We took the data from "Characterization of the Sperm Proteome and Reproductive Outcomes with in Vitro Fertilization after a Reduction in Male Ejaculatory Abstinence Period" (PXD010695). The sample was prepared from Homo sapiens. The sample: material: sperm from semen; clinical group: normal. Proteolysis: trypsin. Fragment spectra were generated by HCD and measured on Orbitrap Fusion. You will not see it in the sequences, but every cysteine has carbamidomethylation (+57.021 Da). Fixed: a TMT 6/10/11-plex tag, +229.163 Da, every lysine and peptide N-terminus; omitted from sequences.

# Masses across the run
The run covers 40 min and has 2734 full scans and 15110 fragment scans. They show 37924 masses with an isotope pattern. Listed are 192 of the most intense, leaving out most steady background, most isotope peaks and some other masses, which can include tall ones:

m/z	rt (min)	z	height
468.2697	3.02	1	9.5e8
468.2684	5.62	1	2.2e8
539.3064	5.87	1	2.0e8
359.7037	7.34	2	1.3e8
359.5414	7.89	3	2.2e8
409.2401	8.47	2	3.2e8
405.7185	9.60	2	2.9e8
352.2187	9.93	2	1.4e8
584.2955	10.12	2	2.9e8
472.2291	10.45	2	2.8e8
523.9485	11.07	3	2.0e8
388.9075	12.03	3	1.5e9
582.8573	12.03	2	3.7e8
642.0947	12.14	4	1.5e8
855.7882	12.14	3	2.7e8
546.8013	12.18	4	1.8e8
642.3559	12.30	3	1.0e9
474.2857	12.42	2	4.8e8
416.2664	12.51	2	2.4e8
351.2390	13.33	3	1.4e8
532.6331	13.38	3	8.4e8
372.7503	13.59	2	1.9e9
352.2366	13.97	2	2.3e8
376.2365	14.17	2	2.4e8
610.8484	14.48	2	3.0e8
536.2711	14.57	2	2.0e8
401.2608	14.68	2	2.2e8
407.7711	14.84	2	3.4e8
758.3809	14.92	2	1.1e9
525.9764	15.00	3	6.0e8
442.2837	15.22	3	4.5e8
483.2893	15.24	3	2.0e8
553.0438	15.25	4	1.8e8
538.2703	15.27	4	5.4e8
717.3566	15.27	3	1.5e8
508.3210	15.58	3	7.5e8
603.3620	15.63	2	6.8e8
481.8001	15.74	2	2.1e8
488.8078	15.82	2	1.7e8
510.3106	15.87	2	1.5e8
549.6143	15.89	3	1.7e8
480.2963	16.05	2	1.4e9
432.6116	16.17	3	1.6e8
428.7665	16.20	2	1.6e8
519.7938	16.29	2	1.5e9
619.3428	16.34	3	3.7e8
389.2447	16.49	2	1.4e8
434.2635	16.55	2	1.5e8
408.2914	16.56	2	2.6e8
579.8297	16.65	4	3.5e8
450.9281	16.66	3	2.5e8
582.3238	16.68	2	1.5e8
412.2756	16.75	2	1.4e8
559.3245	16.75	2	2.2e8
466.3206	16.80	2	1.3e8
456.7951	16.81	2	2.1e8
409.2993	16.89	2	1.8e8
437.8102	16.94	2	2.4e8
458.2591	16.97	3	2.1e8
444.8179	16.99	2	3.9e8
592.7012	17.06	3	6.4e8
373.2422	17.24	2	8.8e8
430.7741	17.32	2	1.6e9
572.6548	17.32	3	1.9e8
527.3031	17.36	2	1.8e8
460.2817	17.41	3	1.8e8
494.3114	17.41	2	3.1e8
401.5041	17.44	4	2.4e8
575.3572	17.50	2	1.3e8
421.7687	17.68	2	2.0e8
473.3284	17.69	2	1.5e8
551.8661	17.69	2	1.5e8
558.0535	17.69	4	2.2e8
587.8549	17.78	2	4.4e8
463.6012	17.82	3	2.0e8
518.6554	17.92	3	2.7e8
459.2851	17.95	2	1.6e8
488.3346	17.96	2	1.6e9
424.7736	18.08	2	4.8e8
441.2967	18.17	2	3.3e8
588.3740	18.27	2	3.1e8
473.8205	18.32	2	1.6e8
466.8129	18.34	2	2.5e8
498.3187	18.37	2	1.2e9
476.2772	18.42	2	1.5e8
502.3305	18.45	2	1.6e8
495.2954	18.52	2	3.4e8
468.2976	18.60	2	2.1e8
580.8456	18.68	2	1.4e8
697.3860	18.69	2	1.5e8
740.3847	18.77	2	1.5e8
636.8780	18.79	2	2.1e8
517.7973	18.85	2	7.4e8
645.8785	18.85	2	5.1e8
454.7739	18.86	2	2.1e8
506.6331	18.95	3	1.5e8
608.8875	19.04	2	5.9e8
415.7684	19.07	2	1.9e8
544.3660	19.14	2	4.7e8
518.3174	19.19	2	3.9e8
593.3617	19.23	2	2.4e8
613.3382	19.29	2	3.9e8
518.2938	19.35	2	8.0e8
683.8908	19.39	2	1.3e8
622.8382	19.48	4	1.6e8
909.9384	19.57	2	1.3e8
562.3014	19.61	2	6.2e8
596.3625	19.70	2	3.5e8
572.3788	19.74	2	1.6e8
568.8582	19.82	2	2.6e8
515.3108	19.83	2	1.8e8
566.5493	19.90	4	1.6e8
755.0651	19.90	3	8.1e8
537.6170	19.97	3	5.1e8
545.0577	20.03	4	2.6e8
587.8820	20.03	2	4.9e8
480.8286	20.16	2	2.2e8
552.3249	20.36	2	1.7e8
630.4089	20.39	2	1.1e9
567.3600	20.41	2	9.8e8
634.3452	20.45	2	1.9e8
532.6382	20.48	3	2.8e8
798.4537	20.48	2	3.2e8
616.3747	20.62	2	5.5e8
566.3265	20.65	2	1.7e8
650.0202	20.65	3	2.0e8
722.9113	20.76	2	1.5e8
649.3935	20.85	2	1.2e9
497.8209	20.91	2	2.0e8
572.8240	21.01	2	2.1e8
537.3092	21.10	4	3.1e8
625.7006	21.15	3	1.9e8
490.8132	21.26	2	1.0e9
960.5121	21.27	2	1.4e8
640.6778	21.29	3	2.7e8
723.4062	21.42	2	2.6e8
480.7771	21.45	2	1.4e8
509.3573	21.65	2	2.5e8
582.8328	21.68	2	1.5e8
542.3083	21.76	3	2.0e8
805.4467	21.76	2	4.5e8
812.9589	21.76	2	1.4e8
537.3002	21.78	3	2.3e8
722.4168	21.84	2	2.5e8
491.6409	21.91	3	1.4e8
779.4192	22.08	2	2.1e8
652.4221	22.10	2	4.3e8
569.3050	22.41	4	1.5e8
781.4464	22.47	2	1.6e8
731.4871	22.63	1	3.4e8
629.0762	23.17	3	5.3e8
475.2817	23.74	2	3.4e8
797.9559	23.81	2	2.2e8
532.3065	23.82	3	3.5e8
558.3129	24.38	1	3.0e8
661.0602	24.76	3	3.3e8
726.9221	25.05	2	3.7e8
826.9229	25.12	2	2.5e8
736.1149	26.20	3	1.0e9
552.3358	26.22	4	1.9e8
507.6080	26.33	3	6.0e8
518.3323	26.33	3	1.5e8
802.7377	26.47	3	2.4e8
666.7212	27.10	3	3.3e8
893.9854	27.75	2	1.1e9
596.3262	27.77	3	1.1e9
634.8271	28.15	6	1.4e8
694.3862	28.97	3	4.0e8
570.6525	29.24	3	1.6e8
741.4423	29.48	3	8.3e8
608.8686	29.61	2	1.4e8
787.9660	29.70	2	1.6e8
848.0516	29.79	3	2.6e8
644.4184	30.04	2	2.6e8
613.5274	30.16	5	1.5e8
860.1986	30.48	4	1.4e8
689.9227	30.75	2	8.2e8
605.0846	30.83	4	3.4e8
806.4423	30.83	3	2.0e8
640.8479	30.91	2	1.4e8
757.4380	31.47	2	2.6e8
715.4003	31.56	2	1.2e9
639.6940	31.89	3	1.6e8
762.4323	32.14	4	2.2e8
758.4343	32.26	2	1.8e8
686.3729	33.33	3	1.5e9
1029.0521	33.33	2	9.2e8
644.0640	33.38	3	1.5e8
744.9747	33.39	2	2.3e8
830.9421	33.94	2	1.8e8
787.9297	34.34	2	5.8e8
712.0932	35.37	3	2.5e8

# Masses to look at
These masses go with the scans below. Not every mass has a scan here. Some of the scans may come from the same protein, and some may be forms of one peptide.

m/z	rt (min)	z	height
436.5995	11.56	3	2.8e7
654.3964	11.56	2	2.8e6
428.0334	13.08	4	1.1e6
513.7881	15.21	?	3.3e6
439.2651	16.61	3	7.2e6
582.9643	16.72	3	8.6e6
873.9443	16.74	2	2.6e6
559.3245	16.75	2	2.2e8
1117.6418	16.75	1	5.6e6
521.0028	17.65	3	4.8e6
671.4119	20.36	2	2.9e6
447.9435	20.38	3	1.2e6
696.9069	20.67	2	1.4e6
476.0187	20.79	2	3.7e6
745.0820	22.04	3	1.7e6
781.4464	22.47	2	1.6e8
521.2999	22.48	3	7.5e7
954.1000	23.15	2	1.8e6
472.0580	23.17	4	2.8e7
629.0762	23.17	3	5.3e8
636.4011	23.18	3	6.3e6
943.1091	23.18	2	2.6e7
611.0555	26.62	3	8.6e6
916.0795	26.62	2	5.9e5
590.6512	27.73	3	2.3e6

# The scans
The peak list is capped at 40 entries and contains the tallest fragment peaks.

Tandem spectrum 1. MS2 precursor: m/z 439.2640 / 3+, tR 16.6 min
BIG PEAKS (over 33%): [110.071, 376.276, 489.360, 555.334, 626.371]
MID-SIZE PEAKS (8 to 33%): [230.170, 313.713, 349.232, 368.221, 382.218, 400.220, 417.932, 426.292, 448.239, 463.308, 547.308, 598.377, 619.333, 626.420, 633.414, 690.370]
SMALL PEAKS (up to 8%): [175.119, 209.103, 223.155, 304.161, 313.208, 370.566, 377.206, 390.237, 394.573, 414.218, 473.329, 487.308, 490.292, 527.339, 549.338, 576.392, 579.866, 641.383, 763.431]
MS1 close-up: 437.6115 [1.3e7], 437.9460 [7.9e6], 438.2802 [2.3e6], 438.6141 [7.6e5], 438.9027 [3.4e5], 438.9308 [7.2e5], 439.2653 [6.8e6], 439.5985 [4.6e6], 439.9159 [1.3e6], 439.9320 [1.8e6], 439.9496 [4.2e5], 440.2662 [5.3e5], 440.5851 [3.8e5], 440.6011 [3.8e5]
Proposed sequence: M[Oxidation]LEAHIK
Chance of being right: 99%
Explained peaks:
489.360 y2
110.071 immonium H
376.276 y1
626.371 b4-CH4SO
555.334 b3-CH4SO
417.932 p-CH4SO^3
690.370 b4
230.170 tag ion
619.333 b3
313.713 y3^2
626.420 y3
349.232 y4^2
426.292 b2-CH4SO
490.292 b2
209.103 internal AH
377.206 b1
763.431 b5-CH4SO
414.218 b5^2

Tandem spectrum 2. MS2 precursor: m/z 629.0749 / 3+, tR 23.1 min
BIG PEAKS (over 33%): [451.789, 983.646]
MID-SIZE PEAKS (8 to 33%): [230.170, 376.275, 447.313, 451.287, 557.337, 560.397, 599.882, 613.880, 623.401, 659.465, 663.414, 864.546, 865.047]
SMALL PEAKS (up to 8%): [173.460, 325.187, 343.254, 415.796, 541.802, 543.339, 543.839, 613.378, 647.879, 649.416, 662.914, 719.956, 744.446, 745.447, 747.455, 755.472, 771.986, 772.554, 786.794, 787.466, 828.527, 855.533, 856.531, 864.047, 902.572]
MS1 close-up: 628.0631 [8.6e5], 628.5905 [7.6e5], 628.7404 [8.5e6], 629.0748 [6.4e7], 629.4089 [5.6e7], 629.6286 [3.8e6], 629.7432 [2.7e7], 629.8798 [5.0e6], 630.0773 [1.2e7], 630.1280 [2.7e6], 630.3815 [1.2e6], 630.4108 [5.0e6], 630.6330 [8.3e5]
Proposed sequence: LSKDPNIVIAK
Chance of being right: 99%
Explained peaks:
451.789 b4^2
983.646 y7
560.397 y3
613.880 b7^2
557.337 b6^2
663.414 b8^2
659.465 y4
447.313 y2
230.170 tag ion
623.401 p-NH3^3
376.275 y1
902.572 b4
719.956 b9^2
772.554 y5
771.986 y10^2
755.472 b10^2
343.254 b1
325.187 internal PNI

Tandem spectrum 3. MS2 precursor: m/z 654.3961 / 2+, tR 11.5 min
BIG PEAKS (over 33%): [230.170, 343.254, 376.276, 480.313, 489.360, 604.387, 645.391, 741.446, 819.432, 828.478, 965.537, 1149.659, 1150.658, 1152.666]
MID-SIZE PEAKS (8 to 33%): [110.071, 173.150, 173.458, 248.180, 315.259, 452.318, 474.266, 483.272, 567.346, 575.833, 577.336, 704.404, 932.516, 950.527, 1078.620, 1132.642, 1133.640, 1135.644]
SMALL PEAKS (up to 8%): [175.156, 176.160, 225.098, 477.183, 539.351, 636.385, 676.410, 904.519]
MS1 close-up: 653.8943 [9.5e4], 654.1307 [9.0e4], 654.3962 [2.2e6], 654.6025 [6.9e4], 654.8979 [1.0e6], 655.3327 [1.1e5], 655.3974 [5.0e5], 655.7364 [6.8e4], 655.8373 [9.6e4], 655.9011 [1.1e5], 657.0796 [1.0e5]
Proposed sequence: LHSHDIK
Chance of being right: 99%
Explained peaks:
819.432 b5
489.360 y2
230.170 tag ion
828.478 y5
965.537 y6
343.254 b1
480.313 b2
741.446 y4
376.276 y1
645.391 p-H2O^2
604.387 y3
567.346 b3
315.259 a1
483.272 y6^2
932.516 b6
704.404 b4
452.318 a2
474.266 y6-H2O^2
110.071 immonium H
225.098 internal HS
539.351 a3
676.410 a4
477.183 internal HSHD
904.519 a6

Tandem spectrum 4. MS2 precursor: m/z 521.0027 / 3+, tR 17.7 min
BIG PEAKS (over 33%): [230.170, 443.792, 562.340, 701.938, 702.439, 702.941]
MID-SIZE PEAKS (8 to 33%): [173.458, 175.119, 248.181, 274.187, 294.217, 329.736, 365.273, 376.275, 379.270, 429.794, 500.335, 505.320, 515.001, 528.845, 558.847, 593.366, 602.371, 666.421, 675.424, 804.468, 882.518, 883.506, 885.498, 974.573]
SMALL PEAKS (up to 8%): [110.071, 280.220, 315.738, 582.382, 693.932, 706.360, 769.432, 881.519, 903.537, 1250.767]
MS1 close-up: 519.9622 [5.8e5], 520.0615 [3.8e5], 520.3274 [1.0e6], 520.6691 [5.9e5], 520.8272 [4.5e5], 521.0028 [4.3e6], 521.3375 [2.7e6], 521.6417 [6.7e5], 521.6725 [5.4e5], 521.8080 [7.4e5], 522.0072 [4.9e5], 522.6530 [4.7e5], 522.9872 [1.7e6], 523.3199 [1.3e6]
Proposed sequence: KAVELGEK
Chance of being right: 99%
Explained peaks:
443.792 b4^2
230.170 tag ion
562.340 y3
675.424 y4
804.468 y5
376.275 y1
379.270 b3^2
329.736 b2^2
500.335 b5^2
593.366 b7^2
974.573 y7
528.845 b6^2
515.001 p-H2O^3
294.217 b1^2
505.320 y2
903.537 y6

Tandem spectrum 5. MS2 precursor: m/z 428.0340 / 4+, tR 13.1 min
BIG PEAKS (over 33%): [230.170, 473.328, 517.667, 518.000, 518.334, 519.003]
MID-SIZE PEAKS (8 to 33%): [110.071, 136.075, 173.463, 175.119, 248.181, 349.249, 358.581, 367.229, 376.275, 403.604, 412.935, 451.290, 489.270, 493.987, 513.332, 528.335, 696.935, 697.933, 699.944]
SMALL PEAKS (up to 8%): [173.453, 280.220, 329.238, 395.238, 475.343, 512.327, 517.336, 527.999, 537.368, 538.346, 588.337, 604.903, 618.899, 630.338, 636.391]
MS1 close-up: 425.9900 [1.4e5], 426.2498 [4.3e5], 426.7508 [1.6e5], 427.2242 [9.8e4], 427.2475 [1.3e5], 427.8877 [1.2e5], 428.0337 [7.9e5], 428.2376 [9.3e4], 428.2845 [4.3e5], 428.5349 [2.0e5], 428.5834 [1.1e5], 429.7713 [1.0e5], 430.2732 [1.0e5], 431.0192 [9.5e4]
Proposed sequence: no peptide assigned

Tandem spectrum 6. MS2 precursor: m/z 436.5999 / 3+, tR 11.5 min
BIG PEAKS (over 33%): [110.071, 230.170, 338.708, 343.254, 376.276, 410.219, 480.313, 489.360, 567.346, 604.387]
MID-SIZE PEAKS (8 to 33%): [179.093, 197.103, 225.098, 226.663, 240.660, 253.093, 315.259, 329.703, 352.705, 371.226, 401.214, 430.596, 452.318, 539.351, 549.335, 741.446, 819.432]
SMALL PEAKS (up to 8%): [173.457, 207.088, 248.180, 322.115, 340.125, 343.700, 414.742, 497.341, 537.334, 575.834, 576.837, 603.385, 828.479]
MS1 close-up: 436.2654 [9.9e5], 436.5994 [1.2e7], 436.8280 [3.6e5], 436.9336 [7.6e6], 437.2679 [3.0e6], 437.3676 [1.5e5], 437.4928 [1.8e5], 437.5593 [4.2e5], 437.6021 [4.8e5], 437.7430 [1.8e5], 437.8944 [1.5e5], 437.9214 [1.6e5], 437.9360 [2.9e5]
Same neutral mass as scan 3, in a different charge state and at about the same time. The peaks in common include that scan's b2, b3, b5, y1, y2, y3, y4 and y5.
Proposed sequence: LHSHDIK
Chance of being right: 99%
Explained peaks:
604.387 y3
110.071 immonium H
489.360 y2
376.276 y1
480.313 b2
410.219 b5^2
567.346 b3
343.254 b1
230.170 tag ion
371.226 y4^2
549.335 b3-H2O
452.318 a2
539.351 a3
253.093 internal HD
315.259 a1
225.098 internal HS
430.596 p-H2O^3
197.103 internal HS-CO
352.705 b4^2
401.214 b5-H2O^2
741.446 y4
240.660 b2^2
819.432 b5
343.700 b4-H2O^2
340.125 internal SHD
828.479 y5
414.742 y5^2
322.115 internal SHD-H2O
207.088 internal HS-H2O

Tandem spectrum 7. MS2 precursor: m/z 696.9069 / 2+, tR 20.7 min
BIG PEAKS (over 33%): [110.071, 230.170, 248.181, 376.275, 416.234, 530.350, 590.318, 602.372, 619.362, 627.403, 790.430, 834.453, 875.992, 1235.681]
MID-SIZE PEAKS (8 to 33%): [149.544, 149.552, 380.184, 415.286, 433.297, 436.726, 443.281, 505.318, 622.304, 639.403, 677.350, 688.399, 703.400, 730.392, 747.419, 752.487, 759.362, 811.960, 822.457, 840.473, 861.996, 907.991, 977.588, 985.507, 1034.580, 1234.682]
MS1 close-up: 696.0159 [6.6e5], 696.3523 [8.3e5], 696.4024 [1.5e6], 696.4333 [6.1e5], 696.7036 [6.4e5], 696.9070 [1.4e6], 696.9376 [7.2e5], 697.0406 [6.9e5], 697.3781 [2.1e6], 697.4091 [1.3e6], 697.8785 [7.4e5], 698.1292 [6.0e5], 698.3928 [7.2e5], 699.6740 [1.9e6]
Proposed sequence: QTMSLPEK as its M+1 isotope
Chance of being right: 99%
Explained peaks:
230.170 tag ion
376.275 y1
602.372 y3
590.318 b3
790.430 b5
677.350 b4
505.318 y2
1034.580 y7

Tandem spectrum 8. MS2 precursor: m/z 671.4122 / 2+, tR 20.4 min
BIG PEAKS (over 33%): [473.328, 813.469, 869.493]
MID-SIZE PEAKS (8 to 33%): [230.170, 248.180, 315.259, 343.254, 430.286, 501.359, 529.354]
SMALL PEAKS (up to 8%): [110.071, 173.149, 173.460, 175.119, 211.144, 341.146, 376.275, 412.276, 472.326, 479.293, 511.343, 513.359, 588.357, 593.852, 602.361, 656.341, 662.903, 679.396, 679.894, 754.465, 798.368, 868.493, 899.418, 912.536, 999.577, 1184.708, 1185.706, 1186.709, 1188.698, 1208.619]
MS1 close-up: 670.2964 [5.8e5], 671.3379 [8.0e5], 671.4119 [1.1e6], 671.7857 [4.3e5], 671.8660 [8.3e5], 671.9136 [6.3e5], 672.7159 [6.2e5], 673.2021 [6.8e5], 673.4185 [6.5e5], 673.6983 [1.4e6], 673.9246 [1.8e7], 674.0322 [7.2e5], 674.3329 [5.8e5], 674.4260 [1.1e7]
Proposed sequence: ISVPQDPK
Chance of being right: 99%
Explained peaks:
473.328 y2
869.493 b6
813.469 y5
529.354 b3
230.170 tag ion
430.286 b2
343.254 b1
501.359 a3
315.259 a1
376.275 y1
511.343 b3-H2O
588.357 y3
341.146 internal PQD
754.465 b5
912.536 y6
412.276 b2-H2O
662.903 p-NH3^2

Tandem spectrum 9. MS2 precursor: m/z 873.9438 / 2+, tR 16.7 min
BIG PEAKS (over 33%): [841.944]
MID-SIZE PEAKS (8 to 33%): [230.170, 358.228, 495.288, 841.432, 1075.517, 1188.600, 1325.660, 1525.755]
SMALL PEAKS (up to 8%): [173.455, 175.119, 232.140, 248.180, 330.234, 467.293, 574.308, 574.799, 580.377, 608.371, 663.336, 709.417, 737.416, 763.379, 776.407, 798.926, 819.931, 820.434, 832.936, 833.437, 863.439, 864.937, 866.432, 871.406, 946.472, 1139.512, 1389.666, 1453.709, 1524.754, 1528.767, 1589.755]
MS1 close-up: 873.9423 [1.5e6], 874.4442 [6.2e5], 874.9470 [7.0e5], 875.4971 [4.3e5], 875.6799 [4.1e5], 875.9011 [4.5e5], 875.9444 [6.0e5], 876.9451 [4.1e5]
Proposed sequence: QHIEM[Oxidation]STTGWVGR
Chance of being right: 99%
Explained peaks:
841.944 p-CH4SO^2
358.228 b1
1325.660 y12-CH4SO
1075.517 y10-CH4SO
495.288 b2
1188.600 y11-CH4SO
230.170 tag ion
608.371 b3
946.472 y9-CH4SO
330.234 a1
737.416 b4
467.293 a2
863.439 y8
866.432 b5-H2O
175.119 y1
776.407 y7
580.377 a3
1139.512 y10
709.417 a4
1389.666 y12
574.308 y5
864.937 p-H2O^2
232.140 y2

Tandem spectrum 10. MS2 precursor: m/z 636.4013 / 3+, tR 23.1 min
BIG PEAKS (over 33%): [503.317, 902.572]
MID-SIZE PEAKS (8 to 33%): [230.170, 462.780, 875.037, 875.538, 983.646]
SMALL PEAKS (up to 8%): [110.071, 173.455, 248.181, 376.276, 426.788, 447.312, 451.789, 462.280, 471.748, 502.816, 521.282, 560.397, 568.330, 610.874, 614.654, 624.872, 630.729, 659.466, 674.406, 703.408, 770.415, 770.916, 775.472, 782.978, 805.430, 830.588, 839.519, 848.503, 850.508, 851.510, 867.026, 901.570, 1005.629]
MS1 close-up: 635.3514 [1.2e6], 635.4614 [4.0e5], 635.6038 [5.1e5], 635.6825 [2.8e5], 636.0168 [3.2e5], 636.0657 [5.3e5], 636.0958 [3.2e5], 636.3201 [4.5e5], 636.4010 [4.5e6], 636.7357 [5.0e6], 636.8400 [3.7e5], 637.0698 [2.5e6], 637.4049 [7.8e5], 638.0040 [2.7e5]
Proposed sequence: no reliable match

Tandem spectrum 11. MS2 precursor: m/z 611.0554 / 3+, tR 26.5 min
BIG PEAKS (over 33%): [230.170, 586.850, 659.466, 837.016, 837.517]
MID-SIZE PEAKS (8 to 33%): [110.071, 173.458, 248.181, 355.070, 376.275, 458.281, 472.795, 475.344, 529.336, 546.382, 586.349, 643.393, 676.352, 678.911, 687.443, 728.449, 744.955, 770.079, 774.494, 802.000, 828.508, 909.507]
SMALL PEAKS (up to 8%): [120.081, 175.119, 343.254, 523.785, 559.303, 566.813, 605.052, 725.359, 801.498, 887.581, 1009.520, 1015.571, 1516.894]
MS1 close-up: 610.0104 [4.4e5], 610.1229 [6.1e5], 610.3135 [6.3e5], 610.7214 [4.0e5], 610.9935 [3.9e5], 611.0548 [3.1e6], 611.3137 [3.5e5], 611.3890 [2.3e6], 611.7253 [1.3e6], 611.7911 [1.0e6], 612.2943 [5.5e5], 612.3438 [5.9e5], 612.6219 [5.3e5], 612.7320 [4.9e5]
Proposed sequence: LDKELDLAVK
Chance of being right: 99%
Explained peaks:
586.850 b6^2
659.466 y4
230.170 tag ion
678.911 b8^2
376.275 y1
643.393 b7^2
687.443 y8^2
458.281 b2
546.382 y3
475.344 y2
472.795 b4^2
529.336 b5^2
774.494 y5
728.449 b9^2
744.955 y9^2
605.052 p-H2O^3
887.581 y6
343.254 b1

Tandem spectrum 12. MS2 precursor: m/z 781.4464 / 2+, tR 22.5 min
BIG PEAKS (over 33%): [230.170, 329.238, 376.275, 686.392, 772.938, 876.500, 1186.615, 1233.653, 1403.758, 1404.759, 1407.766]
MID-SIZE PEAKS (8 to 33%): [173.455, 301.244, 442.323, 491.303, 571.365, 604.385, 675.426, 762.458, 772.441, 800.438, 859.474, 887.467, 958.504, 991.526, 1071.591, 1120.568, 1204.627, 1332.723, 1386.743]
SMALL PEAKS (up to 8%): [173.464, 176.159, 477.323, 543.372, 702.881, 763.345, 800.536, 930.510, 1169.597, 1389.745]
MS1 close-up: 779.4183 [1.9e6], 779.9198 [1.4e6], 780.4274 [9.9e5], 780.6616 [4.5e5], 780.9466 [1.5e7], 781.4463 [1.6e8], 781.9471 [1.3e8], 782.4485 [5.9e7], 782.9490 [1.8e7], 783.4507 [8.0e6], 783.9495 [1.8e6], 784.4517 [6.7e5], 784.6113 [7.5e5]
Proposed sequence: VLEDNSALDK
Chance of being right: 99%
Explained peaks:
376.275 y1
230.170 tag ion
686.392 b4
1186.615 b9
1233.653 y9
329.238 b1
876.500 y6
772.938 p-NH3^2
1120.568 y8
442.323 b2
301.244 a1
772.441 p-H2O^2
991.526 y7
571.365 b3
958.504 b7
491.303 y2
887.467 b6
762.458 y5
604.385 y3
1071.591 b8
675.426 y4
800.438 b5
859.474 y6-NH3
930.510 a7
543.372 a3
1169.597 b9-NH3

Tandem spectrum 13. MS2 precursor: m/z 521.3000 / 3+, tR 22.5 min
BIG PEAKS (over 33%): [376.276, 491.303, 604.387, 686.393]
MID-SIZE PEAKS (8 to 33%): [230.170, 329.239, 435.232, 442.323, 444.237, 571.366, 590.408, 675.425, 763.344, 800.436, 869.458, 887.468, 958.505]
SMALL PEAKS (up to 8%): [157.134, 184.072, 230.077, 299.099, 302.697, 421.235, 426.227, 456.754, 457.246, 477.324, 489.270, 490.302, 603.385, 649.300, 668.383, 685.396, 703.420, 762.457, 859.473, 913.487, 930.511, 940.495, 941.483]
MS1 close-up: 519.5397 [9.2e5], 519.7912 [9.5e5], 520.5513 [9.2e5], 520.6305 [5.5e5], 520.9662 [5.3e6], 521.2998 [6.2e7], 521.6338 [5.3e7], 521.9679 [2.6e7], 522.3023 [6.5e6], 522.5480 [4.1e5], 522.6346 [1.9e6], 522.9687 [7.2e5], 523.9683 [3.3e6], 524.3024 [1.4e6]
The same neutral mass as scan 12, at another charge and at about the same time. The peaks in common include that scan's b5, b6, b7, y1, y2, y3, y4 and y5.
Proposed sequence: VLEDNSALDK
Chance of being right: 99%
Explained peaks:
491.303 y2
604.387 y3
376.276 y1
686.393 b4
800.436 b5
869.458 b6-H2O
571.366 b3
442.323 b2
887.468 b6
958.505 b7
675.425 y4
230.170 tag ion
329.239 b1
941.483 b7-NH3
859.473 y6-NH3
668.383 b4-H2O
940.495 b7-H2O
930.511 a7
230.077 internal DN
762.457 y5
302.697 y3^2

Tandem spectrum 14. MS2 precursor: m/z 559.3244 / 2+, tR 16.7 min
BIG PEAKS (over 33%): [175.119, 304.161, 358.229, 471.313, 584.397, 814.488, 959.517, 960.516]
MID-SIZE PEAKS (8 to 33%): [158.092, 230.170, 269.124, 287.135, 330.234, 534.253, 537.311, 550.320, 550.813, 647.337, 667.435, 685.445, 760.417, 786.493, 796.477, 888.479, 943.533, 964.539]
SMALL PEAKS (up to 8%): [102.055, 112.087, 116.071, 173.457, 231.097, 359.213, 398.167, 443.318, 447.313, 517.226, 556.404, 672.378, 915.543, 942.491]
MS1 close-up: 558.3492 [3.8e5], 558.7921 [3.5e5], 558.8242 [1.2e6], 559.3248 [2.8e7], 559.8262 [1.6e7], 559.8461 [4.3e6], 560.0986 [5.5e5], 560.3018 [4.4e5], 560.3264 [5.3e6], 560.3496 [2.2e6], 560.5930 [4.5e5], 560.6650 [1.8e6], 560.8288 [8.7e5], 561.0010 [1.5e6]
Proposed sequence: QLITEER
Chance of being right: 99%
Explained peaks:
304.161 y2
175.119 y1
814.488 b5
584.397 b3
471.313 b2
358.229 b1
230.170 tag ion
685.445 b4
760.417 y6
943.533 b6
550.813 p-NH3^2
647.337 y5
330.234 a1
287.135 y2-NH3
786.493 a5
796.477 b5-H2O
158.092 y1-NH3
550.320 p-H2O^2
534.253 y4
667.435 b4-H2O
102.055 immonium E
517.226 y4-NH3
443.318 a2
112.087 immonium R-NH3
556.404 a3
231.097 internal TE

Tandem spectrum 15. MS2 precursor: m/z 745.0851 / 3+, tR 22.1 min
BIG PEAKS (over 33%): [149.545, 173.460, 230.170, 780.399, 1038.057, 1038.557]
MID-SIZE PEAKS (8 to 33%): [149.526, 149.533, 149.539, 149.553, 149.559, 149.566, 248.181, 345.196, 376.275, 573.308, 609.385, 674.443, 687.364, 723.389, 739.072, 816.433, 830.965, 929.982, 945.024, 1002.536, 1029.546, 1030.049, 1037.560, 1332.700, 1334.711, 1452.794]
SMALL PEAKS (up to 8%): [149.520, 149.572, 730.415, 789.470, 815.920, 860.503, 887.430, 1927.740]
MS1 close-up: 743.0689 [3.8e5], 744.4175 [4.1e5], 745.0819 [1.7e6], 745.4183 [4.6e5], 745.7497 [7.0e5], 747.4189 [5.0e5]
Proposed sequence: DLDNAEEKADALNK
Chance of being right: 99%
Explained peaks:
230.170 tag ion
780.399 b10^2
674.443 y4
376.275 y1
573.308 b3
830.965 y11^2
739.072 p-H2O^3
345.196 b1
945.024 y13^2
609.385 y7^2
860.503 y6
815.920 b11^2
887.430 b6
789.470 y5

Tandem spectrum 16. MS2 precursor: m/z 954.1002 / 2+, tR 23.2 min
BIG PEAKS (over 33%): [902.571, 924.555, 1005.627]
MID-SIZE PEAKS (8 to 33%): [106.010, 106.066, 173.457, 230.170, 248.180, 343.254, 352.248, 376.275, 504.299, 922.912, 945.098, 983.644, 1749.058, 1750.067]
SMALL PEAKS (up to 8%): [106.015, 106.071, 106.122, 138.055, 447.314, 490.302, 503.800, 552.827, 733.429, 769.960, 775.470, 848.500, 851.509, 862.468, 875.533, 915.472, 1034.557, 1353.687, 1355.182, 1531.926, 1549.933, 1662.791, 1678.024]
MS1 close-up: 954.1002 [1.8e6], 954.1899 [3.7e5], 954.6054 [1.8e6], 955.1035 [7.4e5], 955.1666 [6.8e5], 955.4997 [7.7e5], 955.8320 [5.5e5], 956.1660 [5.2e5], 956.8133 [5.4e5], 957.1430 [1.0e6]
Proposed sequence: LSKDPNIVIAK, carrying a sodium ion in place of a proton (+21.982 Da) at an undetermined site
Chance of being right: 40%
Explained peaks:
924.555 b4
230.170 tag ion
983.644 y7
376.275 y1
945.098 p-H2O^2
343.254 b1
447.314 y2
1531.926 b10

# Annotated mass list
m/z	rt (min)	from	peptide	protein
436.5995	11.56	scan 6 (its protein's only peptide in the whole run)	LHSHDIK	SDF2L1 (rests on one peptide)
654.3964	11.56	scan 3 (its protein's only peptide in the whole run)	LHSHDIK	SDF2L1 (rests on one peptide)
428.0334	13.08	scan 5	unlabelled	-
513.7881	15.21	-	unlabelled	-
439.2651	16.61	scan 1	M[Oxidation]LEAHIK	SPATA31D1 (or a close relative)
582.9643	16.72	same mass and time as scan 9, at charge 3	QHIEM[Oxidation]STTGWVGR	DPP4
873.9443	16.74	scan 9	QHIEM[Oxidation]STTGWVGR	DPP4
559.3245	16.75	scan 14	QLITEER	DPP4
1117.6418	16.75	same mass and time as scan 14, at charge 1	QLITEER	DPP4
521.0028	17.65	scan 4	KAVELGEK	USP7
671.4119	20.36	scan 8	ISVPQDPK	SPATA31D1
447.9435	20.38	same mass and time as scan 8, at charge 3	ISVPQDPK	SPATA31D1
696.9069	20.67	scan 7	QTMSLPEK as its M+1 isotope	SPATA31D1
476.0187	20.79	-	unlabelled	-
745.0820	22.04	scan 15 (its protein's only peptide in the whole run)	DLDNAEEKADALNK	RABGAP1 (rests on one peptide)
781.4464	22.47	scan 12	VLEDNSALDK	DPP4
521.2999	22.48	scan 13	VLEDNSALDK	DPP4
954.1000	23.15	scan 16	LSKDPNIVIAK + a sodium ion in place of a proton (+21.982 Da) (site open) (only a guess)	PDIA3, if the peptide is right
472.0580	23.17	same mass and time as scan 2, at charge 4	LSKDPNIVIAK	PDIA3
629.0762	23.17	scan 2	LSKDPNIVIAK	PDIA3
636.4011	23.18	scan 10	unlabelled	-
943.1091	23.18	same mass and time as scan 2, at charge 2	LSKDPNIVIAK	PDIA3
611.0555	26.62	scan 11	LDKELDLAVK	TTC38
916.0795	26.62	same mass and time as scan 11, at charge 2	LDKELDLAVK	TTC38
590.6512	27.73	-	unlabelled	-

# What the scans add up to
- Scans 1, 7 and 8: 3 peptides of Spermatogenesis-associated protein 31D1 (SPATA31D1, Q6ZQQ2). These scans cover residues 859-866, 902-908 and 1189-1196 of its 1576 residues. 1 of the peptides could also come from a close relative.
- Scans 9, 12, 13 and 14: 3 peptides of Dipeptidyl peptidase 4 (DPP4, P27487). These scans cover residues 141-147, 344-356 and 493-502 of its 766 residues.